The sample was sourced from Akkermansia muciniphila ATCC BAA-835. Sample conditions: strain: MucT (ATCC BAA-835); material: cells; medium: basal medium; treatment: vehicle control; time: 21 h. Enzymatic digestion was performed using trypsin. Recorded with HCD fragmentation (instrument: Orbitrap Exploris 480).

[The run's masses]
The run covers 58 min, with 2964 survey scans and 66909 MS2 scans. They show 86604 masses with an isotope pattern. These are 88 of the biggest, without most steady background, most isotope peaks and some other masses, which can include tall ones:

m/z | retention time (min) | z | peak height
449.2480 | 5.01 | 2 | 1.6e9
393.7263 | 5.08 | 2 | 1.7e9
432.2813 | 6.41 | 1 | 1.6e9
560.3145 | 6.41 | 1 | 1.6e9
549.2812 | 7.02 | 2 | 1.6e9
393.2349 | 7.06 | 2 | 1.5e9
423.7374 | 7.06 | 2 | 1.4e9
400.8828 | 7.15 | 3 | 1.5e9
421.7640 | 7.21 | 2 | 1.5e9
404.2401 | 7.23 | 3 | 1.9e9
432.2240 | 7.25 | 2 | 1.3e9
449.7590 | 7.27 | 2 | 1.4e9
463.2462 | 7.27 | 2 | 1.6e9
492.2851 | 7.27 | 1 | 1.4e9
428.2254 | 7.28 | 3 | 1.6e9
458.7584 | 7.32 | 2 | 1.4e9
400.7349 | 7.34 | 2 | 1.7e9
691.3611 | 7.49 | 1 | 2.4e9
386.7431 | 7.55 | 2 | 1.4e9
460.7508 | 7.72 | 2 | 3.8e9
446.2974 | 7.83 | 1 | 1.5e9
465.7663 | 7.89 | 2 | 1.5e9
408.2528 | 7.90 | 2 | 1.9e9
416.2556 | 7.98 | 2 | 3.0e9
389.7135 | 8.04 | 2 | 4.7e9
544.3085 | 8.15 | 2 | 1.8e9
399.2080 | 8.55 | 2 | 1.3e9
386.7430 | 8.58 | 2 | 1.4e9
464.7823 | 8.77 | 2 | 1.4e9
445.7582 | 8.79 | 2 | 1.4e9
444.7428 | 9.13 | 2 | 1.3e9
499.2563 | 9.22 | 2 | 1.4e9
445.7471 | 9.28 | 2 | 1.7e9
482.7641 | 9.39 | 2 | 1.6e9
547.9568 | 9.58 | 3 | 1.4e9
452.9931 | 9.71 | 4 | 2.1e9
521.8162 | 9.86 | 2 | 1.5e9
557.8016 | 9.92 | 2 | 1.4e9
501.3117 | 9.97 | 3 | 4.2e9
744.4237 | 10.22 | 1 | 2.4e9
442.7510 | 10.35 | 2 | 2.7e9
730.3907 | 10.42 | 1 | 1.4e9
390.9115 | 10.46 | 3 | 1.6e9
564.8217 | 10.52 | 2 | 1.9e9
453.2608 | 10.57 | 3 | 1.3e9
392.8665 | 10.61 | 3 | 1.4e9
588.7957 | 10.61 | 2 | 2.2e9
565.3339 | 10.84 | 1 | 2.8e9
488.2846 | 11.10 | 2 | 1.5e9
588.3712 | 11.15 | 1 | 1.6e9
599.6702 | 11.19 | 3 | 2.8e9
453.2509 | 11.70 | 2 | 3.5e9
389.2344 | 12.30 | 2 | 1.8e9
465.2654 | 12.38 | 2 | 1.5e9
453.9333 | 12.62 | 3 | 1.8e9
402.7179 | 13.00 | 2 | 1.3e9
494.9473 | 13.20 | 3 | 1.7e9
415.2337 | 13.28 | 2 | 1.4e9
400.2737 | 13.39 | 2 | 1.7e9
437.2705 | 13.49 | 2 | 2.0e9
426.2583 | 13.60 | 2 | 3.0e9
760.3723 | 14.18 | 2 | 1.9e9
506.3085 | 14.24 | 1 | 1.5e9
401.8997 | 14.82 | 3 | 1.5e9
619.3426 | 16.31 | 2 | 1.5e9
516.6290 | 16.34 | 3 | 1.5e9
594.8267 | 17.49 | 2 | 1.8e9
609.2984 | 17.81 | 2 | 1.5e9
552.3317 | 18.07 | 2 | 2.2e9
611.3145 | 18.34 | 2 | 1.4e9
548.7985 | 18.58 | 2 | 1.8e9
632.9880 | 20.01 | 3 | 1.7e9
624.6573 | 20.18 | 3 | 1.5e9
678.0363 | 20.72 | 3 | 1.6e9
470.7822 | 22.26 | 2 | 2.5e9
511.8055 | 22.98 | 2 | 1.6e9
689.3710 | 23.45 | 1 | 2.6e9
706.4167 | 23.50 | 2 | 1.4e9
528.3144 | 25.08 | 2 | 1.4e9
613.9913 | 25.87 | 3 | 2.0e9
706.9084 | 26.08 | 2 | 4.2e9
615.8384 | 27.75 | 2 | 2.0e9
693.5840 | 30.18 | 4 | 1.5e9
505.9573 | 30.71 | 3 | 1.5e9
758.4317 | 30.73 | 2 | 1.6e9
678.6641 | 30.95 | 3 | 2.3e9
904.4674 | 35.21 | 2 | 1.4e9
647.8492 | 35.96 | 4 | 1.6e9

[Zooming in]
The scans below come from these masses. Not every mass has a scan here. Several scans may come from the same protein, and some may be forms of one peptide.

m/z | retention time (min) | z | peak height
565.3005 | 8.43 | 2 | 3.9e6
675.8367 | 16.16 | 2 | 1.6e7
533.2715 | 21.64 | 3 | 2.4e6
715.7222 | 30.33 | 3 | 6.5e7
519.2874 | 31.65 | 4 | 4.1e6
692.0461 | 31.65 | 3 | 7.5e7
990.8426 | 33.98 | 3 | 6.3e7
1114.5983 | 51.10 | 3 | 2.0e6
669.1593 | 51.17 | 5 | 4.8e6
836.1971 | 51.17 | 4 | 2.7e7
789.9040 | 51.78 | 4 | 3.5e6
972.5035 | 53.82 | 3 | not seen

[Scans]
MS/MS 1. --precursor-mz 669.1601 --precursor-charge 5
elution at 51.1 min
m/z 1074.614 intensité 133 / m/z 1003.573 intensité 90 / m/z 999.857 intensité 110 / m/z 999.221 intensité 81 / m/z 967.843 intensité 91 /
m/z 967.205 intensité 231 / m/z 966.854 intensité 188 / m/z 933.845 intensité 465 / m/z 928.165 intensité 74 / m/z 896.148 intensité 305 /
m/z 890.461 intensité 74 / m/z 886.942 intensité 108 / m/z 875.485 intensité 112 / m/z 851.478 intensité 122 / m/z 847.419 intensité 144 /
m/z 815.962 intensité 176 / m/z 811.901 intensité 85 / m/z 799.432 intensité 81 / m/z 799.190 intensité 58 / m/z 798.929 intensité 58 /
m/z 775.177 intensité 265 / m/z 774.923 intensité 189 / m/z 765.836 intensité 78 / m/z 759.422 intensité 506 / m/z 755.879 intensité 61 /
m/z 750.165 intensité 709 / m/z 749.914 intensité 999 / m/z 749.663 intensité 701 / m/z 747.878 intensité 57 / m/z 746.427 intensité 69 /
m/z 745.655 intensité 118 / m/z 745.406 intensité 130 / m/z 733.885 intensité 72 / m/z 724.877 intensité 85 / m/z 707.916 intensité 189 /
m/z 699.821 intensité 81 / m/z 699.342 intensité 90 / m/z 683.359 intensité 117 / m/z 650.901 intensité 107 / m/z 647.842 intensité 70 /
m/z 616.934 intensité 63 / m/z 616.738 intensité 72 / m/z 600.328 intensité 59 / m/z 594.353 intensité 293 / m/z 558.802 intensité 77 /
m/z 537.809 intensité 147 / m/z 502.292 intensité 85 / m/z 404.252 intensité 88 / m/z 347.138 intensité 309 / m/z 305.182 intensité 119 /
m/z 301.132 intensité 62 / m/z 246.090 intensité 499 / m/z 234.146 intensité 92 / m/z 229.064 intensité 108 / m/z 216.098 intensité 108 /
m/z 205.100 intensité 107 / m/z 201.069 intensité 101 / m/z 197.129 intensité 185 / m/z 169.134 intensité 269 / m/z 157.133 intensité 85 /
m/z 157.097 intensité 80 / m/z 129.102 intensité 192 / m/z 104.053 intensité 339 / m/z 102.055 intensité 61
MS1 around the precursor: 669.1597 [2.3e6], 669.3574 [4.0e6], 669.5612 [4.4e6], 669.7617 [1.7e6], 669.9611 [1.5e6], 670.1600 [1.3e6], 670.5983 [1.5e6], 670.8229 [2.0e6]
Best hit: MNTPVLNDNLRAATEALCNLLAKEDKVVASK
Certainty: secure
Fragment annotation: imm(E) at 102.055; imm(M) at 104.053; y1-H2O at 129.102; PV-CO internal at 169.134; PV internal at 197.129; NT internal at 216.098; b2-NH3 at 229.064; y2 at 234.146; b2 at 246.090; y3 at 305.182; b3 at 347.138; y4 at 404.252; y9^2+ at 502.292; y10^2+ at 537.809; y11^2+ at 594.353; y12^2+ at 650.901; y13^2+ at 707.916; y7 at 746.427; b14-NH3^2+ at 747.878; y14^2+ at 759.422; b15-H2O^2+ at 811.901; y15^2+ at 815.962; b16-H2O^2+ at 847.419; y16^2+ at 851.478; y8 at 875.485; y25^3+ at 896.148; y26^3+ at 933.845; y27^3+ at 966.854; y28^3+ at 999.221; y9 at 1003.573; y10 at 1074.614

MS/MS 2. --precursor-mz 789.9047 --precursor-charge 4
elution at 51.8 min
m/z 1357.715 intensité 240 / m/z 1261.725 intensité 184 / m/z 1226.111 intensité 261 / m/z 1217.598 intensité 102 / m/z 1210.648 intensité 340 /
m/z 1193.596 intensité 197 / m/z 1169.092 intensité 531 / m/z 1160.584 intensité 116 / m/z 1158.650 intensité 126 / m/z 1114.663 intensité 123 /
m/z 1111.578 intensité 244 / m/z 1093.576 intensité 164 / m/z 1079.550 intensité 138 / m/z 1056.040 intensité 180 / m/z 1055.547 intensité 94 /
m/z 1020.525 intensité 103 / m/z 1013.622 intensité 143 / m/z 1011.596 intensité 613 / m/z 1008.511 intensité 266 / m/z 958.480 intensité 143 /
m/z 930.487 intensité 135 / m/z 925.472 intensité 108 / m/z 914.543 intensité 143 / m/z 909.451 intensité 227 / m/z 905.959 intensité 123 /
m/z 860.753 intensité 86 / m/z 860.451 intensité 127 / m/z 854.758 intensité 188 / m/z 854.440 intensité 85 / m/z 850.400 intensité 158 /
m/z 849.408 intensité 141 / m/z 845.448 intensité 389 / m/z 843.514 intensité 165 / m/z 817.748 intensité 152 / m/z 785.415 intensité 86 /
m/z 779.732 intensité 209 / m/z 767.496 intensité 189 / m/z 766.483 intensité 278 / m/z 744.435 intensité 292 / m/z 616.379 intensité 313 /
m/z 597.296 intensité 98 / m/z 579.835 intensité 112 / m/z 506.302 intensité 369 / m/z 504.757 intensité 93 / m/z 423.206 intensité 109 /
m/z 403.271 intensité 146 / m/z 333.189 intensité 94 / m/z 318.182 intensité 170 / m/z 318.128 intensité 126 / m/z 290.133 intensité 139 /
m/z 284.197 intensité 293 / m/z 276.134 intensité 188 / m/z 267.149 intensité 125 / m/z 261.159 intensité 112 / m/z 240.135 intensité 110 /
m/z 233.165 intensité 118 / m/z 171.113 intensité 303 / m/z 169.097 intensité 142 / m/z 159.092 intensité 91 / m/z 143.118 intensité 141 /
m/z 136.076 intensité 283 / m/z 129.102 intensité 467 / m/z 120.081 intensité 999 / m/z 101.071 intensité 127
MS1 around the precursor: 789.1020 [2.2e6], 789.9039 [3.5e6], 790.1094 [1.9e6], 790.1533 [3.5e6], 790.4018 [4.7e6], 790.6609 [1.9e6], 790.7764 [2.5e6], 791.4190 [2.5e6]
Best hit: IGLFFQNPEATKLFEEVNAYGEELRNK
Certainty: secure
Fragment annotation: imm(Q) at 101.071; imm(F) at 120.081; y1-H2O at 129.102; imm(Y) at 136.076; a2 at 143.118; b2 at 171.113; y2 at 261.159; FQ internal at 276.134; b3 at 284.197; GLF internal at 318.182; FFQ internal at 423.206; y8^2+ at 504.757; y10^2+ at 597.296; y20^3+ at 779.732; precursor-H2O^4+ at 785.415; y21^3+ at 817.748; y7 at 845.448; y14^2+ at 849.408; y15^2+ at 905.959; y23^3+ at 909.451; y24^3+ at 958.480; y8 at 1008.511; y17^2+ at 1020.525; y18^2+ at 1056.040; y9 at 1079.550; y20-NH3^2+ at 1160.584; y20^2+ at 1169.092; y10 at 1193.596; y21-NH3^2+ at 1217.598; y21^2+ at 1226.111
Further peaks fit a co-eluting peptide: AFLELDHVSVVFPAVQGLLSAR (3+), giving y3 at 333.189; y6 at 616.379; y7 at 744.435; y9 at 914.543; b8 at 925.472; y10 at 1011.596; b10 at 1111.578; b11 at 1210.648; b12 at 1357.715

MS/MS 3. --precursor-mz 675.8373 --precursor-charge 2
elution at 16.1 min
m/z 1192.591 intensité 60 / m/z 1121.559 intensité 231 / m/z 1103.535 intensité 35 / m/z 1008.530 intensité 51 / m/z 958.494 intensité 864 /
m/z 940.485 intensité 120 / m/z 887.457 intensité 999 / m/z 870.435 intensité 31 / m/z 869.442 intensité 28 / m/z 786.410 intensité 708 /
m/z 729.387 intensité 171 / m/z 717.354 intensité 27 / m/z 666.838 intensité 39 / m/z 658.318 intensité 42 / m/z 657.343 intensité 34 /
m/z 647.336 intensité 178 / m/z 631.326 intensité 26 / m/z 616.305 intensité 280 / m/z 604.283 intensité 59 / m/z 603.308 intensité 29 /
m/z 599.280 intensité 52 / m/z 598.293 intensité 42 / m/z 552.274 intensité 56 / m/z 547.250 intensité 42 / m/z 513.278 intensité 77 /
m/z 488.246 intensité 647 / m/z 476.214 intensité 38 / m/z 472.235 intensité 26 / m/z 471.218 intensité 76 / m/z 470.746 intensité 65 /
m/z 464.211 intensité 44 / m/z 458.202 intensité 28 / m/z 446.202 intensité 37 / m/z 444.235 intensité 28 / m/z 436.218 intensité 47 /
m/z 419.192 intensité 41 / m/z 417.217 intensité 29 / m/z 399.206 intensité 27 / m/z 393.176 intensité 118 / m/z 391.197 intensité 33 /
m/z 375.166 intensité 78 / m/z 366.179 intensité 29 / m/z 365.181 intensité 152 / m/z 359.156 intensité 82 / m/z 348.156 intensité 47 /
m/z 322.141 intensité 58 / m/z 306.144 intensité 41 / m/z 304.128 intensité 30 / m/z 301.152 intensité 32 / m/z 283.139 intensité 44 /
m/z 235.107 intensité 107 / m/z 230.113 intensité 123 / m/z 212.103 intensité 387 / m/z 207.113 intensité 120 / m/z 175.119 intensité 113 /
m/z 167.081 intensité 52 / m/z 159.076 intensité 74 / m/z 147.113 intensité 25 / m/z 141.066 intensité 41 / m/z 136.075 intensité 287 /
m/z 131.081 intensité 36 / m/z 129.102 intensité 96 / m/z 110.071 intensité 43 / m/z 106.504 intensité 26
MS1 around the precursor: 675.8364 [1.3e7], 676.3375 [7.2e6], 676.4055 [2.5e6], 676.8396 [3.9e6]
Best hit: ASAYATGLQPSER
Certainty: secure
Fragment annotation: a2 at 131.081; imm(Y) at 136.075; b2-H2O at 141.066; b2 at 159.076; y1 at 175.119; AY-CO internal at 207.113; b3-H2O at 212.103; b3 at 230.113; AY internal at 235.107; SAY-H2O internal at 304.128; AYA internal at 306.144; SAY internal at 322.141; a4 at 365.181; b4-H2O at 375.166; y3 at 391.197; b4 at 393.176; a5 at 436.218; y8^2+ at 444.235; b5-H2O at 446.202; b5 at 464.211; y9-H2O^2+ at 470.746; y4-NH3 at 471.218; y4 at 488.246; b6-H2O at 547.250; y10-H2O^2+ at 552.274; y5-H2O at 598.293; y5-NH3 at 599.280; y5 at 616.305; b8-H2O at 717.354; y6 at 729.387; y7 at 786.410; y8-H2O at 869.442; y8-NH3 at 870.435; y8 at 887.457; y9-H2O at 940.485; y9 at 958.494; y10 at 1121.559; y11 at 1192.591

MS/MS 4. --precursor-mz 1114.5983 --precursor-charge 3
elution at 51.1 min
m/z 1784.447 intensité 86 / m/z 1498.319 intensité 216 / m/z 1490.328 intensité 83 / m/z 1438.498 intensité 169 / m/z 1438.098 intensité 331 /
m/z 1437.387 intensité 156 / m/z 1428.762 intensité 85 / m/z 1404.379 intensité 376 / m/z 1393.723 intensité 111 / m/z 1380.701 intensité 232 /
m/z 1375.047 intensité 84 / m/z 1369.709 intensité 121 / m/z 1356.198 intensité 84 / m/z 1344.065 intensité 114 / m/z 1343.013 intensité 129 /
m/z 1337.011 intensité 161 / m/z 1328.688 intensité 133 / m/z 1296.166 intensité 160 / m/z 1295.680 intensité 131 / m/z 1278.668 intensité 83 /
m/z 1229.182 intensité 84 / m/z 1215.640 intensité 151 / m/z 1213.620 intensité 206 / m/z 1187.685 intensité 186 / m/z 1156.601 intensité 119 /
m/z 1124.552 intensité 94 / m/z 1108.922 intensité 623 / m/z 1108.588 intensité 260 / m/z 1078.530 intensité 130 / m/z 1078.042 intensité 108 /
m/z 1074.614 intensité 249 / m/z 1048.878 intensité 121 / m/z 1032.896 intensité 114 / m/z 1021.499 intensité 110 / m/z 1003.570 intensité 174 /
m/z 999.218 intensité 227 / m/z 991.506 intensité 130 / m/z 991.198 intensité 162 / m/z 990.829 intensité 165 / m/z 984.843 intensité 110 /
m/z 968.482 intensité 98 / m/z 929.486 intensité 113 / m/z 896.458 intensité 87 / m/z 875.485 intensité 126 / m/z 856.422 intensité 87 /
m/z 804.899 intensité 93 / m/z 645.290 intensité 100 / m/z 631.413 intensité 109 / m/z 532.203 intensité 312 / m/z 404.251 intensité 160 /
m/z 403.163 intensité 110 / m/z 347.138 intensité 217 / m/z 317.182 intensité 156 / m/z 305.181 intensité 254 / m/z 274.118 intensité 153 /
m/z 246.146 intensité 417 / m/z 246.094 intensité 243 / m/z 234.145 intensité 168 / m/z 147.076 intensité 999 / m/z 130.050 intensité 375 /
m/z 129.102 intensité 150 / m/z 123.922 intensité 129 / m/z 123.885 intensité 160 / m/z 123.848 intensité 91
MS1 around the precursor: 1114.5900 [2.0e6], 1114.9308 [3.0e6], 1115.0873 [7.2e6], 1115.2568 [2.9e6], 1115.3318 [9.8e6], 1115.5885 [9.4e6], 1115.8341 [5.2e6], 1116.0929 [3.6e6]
Same neutral mass as scan 1, in a different charge state and at about the same time. The peaks in common include scan 1's b3, y2, y3, y4, y8, y9, y10 and y28^3+.
Best hit: MNTPVLNDNLRAATEALCNLLAKEDKVVASK
Certainty: probable
Fragment annotation: y1-H2O at 129.102; y2 at 234.145; b2 at 246.094; y3 at 305.181; b3 at 347.138; y4 at 404.251; y6 at 631.413; b16^2+ at 856.422; y8 at 875.485; y28^3+ at 999.218; y9 at 1003.570; b19^2+ at 1021.499; y29^3+ at 1032.896; y10 at 1074.614; b20^2+ at 1078.042; precursor-H2O^3+ at 1108.588; precursor-NH3^3+ at 1108.922; y11 at 1187.685; y23^2+ at 1229.182; b25^2+ at 1356.198; y28^2+ at 1498.319

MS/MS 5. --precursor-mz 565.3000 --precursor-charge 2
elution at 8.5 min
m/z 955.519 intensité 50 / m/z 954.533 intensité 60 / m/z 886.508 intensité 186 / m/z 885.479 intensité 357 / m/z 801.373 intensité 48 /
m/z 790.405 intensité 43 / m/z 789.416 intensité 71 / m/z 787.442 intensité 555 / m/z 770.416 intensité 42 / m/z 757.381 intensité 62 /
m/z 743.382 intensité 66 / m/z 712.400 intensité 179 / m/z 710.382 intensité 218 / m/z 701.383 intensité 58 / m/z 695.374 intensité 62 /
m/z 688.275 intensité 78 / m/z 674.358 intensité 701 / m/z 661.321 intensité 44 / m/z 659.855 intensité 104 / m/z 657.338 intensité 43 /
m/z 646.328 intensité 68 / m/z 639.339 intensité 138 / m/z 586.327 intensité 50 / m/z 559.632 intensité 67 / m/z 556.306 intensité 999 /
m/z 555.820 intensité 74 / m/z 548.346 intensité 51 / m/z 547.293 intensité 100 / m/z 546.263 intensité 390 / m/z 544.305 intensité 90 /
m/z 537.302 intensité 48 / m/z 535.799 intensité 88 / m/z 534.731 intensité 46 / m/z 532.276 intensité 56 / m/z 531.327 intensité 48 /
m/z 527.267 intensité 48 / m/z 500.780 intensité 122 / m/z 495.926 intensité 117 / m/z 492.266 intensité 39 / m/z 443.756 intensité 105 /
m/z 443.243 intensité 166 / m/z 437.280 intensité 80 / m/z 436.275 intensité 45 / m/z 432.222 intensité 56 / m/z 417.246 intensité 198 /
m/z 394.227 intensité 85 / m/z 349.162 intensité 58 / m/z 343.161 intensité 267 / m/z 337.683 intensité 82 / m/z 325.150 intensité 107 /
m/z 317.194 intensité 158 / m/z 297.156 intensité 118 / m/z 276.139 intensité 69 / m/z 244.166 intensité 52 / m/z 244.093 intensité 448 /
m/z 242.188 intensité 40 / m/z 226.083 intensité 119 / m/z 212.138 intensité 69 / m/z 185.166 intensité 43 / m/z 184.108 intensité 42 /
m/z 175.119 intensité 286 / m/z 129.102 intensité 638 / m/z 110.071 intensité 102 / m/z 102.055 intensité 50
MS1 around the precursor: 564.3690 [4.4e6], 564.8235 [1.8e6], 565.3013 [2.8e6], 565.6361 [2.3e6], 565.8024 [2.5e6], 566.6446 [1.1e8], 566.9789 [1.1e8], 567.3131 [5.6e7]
Best hit: ENVIKNDAAR
Certainty: secure
Fragment annotation: a1 at 102.055; y1 at 175.119; b2-H2O at 226.083; IK internal at 242.188; b2 at 244.093; y3 at 317.194; b3-H2O at 325.150; y6^2+ at 337.683; b3 at 343.161; y7^2+ at 394.227; y4 at 432.222; y8^2+ at 443.756; y9-NH3^2+ at 492.266; y9^2+ at 500.780; y5 at 546.263; y6-NH3 at 657.338; y6 at 674.358; y7-NH3 at 770.416; y7 at 787.442; y8 at 886.508

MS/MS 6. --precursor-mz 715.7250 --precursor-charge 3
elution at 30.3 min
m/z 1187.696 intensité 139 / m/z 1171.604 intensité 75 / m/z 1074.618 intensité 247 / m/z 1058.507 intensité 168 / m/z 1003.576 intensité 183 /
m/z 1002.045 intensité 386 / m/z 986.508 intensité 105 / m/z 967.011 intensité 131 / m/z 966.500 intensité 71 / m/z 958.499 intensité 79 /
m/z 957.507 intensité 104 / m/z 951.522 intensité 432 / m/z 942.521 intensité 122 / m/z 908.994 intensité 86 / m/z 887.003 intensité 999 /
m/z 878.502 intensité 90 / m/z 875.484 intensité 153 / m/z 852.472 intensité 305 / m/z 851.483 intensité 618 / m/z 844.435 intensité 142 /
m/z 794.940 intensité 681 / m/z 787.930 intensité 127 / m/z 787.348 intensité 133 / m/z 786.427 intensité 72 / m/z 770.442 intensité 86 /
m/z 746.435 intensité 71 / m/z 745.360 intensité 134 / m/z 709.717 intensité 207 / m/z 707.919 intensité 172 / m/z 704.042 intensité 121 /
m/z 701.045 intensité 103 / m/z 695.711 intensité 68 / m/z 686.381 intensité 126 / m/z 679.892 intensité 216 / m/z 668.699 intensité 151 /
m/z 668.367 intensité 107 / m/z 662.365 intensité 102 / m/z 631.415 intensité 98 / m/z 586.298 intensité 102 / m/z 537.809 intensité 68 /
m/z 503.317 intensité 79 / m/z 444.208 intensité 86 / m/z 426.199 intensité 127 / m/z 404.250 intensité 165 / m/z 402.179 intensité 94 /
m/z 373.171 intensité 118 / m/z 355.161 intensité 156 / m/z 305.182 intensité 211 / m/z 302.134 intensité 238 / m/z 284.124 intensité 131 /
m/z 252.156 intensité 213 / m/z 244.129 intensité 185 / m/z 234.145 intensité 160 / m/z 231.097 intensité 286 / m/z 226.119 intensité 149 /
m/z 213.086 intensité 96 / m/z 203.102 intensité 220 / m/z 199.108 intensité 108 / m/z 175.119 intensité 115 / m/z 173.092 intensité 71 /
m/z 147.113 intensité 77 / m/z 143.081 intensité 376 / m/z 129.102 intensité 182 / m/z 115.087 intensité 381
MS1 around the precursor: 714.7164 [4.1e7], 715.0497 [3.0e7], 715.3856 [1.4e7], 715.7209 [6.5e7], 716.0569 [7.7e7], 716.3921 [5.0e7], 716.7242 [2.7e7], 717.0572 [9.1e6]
Compared with scan 1, the neutral mass is about 1196.61 Da lighter. Shared peaks include scan 1's y3, y4, y7, y8, y9, y10, y10^2+ and y13^2+.
Best hit: AATEALC[Propionamide]NLLAKEDKVVASK
Certainty: probable
Fragment annotation: a2 at 115.087; y1-H2O at 129.102; b2 at 143.081; y1 at 147.113; AT internal at 173.092; TE-CO internal at 203.102; TE-H2O internal at 213.086; b3-H2O at 226.119; TE internal at 231.097; y2 at 234.145; b3 at 244.129; ATE-H2O internal at 284.124; ATE internal at 302.134; y3 at 305.182; b4-H2O at 355.161; b4 at 373.171; LC[Propionamide]N internal at 402.179; y4 at 404.250; b5-H2O at 426.199; b5 at 444.208; y5 at 503.317; y10^2+ at 537.809; y6 at 631.415; y18^3+ at 668.367; y18^3+ isotope at 668.699; y13^2+ at 707.919; precursor-H2O^3+ at 709.717; y7 at 746.435; y14-NH3^2+ at 786.427; y14^2+ at 794.940; y15^2+ at 851.483; y8 at 875.484; y16^2+ at 887.003; y17-H2O^2+ at 942.521; y17^2+ at 951.522; y18^2+ at 1002.045; y9 at 1003.576; y10 at 1074.618; y11 at 1187.696

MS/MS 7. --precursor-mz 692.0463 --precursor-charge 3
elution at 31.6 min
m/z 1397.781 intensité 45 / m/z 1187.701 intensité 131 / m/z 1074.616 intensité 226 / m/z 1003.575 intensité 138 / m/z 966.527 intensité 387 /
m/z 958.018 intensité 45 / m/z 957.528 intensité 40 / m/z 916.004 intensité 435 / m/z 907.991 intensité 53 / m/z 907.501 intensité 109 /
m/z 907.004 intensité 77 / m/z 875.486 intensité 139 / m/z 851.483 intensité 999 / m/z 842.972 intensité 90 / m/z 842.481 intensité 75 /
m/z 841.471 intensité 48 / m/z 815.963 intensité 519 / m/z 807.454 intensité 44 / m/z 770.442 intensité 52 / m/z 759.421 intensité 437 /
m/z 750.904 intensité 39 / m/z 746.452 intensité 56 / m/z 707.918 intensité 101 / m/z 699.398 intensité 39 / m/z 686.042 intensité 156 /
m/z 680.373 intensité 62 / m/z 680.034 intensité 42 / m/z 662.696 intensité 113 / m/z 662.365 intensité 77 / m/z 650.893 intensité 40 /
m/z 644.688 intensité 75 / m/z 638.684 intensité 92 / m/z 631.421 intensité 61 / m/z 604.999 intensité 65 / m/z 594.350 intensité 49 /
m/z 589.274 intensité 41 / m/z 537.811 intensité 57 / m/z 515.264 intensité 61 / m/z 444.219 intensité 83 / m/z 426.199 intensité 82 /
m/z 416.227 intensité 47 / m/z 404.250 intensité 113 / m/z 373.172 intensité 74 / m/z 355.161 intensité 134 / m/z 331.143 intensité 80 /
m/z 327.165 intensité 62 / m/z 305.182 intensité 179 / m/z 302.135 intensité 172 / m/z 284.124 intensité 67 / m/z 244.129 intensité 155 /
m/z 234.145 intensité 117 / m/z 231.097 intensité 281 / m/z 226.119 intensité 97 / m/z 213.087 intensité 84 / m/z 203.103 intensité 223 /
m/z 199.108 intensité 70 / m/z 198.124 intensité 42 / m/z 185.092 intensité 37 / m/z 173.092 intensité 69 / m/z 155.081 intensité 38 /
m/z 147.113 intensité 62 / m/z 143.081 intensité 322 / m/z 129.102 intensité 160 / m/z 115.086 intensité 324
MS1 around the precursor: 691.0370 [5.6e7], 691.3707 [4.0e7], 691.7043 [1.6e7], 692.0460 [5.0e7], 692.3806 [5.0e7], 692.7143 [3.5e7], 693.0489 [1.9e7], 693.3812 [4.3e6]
Against scan 6, this peptide measures about 71.04 Da lighter. Shared peaks include scan 6's y3, y4, y8, y9, y10, y10^2+, y11 and y13^2+. Moved by the same mass, divided by the ion's charge: that scan's y14^2+ to 759.421, y15^2+ to 815.963, y16^2+ to 851.483, y17^2+ to 916.004, y18^2+ to 966.527.
Best hit: AATEALCNLLAKEDKVVASK
Certainty: secure
Fragment annotation: a2 at 115.086; y1-H2O at 129.102; b2 at 143.081; y1 at 147.113; AT-H2O internal at 155.081; AT internal at 173.092; TE-CO internal at 203.103; TE-H2O internal at 213.087; b3-H2O at 226.119; TE internal at 231.097; y2 at 234.145; b3 at 244.129; ATE-H2O internal at 284.124; ATE internal at 302.135; y3 at 305.182; LCN internal at 331.143; b4-H2O at 355.161; b4 at 373.172; y4 at 404.250; b5-H2O at 426.199; y10^2+ at 537.811; y11^2+ at 594.350; y18^3+ at 644.688; y12^2+ at 650.893; precursor-H2O^3+ at 686.042; y13-NH3^2+ at 699.398; y13^2+ at 707.918; y14-NH3^2+ at 750.904; y14^2+ at 759.421; y15-NH3^2+ at 807.454; y15^2+ at 815.963; y16-H2O^2+ at 842.481; y16-NH3^2+ at 842.972; y16^2+ at 851.483; y8 at 875.486; y17-H2O^2+ at 907.004; y17-H2O^2+ isotope at 907.501; y17^2+ at 916.004; y18-H2O^2+ at 957.528; y18-NH3^2+ at 958.018; y18^2+ at 966.527; y9 at 1003.575; y10 at 1074.616; y11 at 1187.701

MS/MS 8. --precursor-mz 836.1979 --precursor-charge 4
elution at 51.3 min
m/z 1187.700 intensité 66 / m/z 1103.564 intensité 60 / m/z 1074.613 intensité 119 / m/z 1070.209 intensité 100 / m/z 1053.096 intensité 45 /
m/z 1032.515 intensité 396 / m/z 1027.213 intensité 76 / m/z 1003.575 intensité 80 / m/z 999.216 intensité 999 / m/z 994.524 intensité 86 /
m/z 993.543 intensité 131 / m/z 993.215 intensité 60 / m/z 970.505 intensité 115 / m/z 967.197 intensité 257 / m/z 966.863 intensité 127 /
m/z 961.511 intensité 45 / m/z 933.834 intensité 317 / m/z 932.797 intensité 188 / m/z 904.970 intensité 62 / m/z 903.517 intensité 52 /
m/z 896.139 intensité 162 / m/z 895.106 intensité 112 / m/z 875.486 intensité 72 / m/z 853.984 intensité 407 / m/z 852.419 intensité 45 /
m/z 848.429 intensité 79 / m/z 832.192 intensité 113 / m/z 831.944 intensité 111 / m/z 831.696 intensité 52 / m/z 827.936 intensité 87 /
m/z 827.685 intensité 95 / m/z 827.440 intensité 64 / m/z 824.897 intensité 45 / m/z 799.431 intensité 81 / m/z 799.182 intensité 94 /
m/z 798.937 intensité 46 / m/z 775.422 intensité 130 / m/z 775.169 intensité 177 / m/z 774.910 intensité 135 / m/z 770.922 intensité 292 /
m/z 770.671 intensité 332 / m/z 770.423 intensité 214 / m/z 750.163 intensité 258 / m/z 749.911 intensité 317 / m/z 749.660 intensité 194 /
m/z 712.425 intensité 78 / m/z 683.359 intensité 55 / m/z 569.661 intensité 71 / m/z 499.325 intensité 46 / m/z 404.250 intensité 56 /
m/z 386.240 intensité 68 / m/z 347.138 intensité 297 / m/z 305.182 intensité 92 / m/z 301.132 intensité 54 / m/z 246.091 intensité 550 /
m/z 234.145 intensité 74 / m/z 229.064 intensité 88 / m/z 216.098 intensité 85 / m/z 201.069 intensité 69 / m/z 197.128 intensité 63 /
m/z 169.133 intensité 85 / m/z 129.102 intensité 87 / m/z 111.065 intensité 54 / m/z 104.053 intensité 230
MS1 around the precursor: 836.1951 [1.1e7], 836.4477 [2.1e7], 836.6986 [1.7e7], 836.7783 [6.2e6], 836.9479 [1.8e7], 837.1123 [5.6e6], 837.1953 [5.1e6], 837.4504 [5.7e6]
The same neutral mass as scan 1, at another charge and at about the same time. Recurring here: scan 1's y4, y8, y9, y10, y25^3+, y26^3+, y27^3+ and y28^3+.
Best hit: MNTPVLNDNLRAATEALCNLLAKEDKVVASK
Certainty: probable
Fragment annotation: imm(M) at 104.053; y1-H2O at 129.102; b2-NH3 at 229.064; y2 at 234.145; b2 at 246.091; y3 at 305.182; b3 at 347.138; y4-H2O at 386.240; y4 at 404.250; y28^4+ at 749.660; y28^4+ isotope at 749.911; y28^4+ 2nd isotope at 750.163; precursor-H2O^4+ at 831.696; precursor-NH3^4+ at 831.944; precursor-NH3^4+ isotope at 832.192; y8 at 875.486; y25^3+ at 896.139; y26^3+ at 933.834; y27^3+ at 966.863; y27^3+ isotope at 967.197; y28^3+ at 999.216; y9 at 1003.575; y10 at 1074.613; y11 at 1187.700

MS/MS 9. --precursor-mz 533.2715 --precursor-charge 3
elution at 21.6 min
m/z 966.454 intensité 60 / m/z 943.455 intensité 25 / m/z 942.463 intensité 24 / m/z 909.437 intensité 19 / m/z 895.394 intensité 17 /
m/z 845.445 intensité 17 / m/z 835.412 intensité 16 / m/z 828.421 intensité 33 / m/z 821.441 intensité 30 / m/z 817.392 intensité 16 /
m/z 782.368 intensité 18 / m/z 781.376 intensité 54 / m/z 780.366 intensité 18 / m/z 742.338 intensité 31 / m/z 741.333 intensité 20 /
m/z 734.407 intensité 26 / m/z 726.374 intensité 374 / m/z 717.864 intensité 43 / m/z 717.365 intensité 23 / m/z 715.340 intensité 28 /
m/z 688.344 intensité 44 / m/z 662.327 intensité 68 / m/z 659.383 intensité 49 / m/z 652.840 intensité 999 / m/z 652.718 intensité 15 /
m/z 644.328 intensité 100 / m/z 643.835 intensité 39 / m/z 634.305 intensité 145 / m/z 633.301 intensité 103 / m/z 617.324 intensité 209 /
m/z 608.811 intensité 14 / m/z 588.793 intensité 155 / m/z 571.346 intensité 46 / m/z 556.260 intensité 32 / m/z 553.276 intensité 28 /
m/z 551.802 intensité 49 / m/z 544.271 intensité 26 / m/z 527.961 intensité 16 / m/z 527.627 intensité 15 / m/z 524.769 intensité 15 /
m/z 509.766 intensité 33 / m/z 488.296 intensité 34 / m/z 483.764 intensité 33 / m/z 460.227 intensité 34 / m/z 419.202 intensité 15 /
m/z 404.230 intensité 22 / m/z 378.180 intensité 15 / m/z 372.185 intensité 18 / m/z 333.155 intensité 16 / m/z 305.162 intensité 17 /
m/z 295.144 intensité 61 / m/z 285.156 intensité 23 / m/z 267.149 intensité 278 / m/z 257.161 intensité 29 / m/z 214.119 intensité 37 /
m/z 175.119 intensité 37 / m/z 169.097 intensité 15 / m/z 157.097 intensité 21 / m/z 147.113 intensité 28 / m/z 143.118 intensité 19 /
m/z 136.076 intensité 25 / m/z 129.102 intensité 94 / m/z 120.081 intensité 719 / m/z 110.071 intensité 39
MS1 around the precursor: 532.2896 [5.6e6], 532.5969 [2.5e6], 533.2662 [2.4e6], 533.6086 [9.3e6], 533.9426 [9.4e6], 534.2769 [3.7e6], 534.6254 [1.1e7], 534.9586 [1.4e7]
Best hit: not identified

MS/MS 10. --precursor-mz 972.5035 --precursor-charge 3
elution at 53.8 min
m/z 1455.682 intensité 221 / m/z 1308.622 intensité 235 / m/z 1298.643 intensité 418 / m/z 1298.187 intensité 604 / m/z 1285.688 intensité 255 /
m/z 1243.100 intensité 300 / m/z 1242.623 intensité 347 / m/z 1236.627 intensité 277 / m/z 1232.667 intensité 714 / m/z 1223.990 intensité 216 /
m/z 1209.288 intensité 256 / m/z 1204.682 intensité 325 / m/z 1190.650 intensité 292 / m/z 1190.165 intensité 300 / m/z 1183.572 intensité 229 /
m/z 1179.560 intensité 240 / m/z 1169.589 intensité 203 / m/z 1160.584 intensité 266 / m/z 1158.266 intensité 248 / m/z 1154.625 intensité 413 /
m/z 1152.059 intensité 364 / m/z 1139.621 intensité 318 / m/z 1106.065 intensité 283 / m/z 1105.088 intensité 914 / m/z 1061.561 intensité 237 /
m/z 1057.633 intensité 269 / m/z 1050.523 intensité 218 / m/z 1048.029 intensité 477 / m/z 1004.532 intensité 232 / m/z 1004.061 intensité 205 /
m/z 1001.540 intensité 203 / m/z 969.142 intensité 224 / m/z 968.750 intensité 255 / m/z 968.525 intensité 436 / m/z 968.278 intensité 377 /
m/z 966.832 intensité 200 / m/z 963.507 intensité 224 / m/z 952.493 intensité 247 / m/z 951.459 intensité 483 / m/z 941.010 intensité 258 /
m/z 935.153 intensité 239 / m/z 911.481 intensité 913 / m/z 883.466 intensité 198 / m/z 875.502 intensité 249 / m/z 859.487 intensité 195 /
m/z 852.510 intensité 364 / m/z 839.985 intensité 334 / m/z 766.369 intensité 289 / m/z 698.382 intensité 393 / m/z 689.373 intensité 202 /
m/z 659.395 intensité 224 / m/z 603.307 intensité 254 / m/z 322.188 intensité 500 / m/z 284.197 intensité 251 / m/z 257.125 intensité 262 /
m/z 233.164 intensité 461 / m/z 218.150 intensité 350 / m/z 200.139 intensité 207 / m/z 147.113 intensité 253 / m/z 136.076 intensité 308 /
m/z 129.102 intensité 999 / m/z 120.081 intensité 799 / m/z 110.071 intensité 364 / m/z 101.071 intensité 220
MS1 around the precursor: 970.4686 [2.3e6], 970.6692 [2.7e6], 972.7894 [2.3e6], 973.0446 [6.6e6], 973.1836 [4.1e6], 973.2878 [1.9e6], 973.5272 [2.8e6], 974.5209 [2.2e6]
Best hit: IGLFFQNPEATKLFEEVNAYGEELR as its M+1 isotope
Certainty: favoured
Other possibilities: IGLFFQN[Deamidated]PEATKLFEEVNAYGEELR, outside chance
Fragment annotation under the best match: imm(Q) at 101.071; imm(F) at 120.081; imm(Y) at 136.076; b3 at 284.197; y5 at 603.307; b6-NH3 at 689.373; y6 at 766.369; y8 at 951.459; y18^2+ at 1048.029; y9 at 1050.523; y10 at 1179.560; y21^2+ at 1242.623; y11 at 1308.622; y12 at 1455.682

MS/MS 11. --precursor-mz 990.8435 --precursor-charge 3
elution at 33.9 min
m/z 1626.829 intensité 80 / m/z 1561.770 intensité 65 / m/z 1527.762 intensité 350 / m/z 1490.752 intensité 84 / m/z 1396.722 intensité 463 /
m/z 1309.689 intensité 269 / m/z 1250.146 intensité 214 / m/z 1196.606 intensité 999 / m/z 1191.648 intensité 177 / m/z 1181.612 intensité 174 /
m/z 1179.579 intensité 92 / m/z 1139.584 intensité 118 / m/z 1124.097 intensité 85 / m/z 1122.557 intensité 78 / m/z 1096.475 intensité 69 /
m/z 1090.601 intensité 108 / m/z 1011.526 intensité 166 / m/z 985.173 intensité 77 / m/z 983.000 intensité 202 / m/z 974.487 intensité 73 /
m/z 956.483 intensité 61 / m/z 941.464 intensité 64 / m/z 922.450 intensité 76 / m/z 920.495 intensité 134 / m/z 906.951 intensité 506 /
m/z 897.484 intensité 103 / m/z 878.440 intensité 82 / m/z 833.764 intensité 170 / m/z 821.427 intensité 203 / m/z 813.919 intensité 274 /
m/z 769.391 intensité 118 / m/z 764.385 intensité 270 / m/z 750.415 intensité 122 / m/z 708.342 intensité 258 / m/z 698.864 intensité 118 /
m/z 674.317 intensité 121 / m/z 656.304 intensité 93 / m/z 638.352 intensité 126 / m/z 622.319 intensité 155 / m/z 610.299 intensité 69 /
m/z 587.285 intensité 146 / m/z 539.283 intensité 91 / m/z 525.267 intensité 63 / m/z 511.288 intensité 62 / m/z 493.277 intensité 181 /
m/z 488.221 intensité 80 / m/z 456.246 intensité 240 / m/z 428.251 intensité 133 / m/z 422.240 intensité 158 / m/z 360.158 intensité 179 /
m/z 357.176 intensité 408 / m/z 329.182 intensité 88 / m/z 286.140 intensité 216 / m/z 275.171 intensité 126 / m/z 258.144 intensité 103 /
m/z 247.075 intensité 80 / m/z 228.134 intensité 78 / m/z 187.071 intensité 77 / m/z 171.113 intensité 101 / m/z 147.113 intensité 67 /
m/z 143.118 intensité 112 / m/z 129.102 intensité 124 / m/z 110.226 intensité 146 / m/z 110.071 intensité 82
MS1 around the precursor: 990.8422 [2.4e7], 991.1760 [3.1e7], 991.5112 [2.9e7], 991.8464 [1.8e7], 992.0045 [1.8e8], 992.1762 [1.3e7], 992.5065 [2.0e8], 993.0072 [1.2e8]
Best hit: MDIIHDNAADLSALNGKTVAVIGYGAQGR
Certainty: probable
Fragment annotation: imm(H) at 110.071; b2 at 247.075; b3 at 360.158; b5 at 610.299; y7 at 708.342; y8 at 821.427; y9 at 920.495; precursor-NH3^3+ at 985.173; y11 at 1090.601; b10 at 1096.475; y12 at 1191.648

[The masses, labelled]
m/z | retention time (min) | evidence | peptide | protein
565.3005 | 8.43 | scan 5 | ENVIKNDAAR | YlbF family regulator (B2ULM1)
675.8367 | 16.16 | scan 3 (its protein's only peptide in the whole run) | ASAYATGLQPSER | Proton-translocating NADH-quinone oxidoreductase, chain M (B2ULN8) (rests on one peptide)
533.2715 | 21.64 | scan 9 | unassigned | -
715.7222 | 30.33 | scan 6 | AATEALC[Propionamide]NLLAKEDKVVASK | YlbF family regulator (B2ULM1)
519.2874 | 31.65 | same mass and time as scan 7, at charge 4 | AATEALCNLLAKEDKVVASK | YlbF family regulator (B2ULM1)
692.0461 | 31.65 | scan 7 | AATEALCNLLAKEDKVVASK | YlbF family regulator (B2ULM1)
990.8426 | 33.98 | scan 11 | MDIIHDNAADLSALNGKTVAVIGYGAQGR | ilvC
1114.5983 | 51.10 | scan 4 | MNTPVLNDNLRAATEALCNLLAKEDKVVASK | YlbF family regulator (B2ULM1)
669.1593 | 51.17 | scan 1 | MNTPVLNDNLRAATEALCNLLAKEDKVVASK | YlbF family regulator (B2ULM1)
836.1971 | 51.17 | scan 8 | MNTPVLNDNLRAATEALCNLLAKEDKVVASK | YlbF family regulator (B2ULM1)
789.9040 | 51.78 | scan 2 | IGLFFQNPEATKLFEEVNAYGEELRNK | YlbF family regulator (B2ULM1)
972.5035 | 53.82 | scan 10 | IGLFFQNPEATKLFEEVNAYGEELR as its M+1 isotope (uncertain) | YlbF family regulator (B2ULM1)

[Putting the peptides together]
- Scans 1, 2, 4, 5, 6, 7, 8 and 10: 5 peptides of YlbF family regulator (Amuc_1588, B2ULM1). These scans cover residues 1-31, 34-60 and 80-89 of its 169 residues.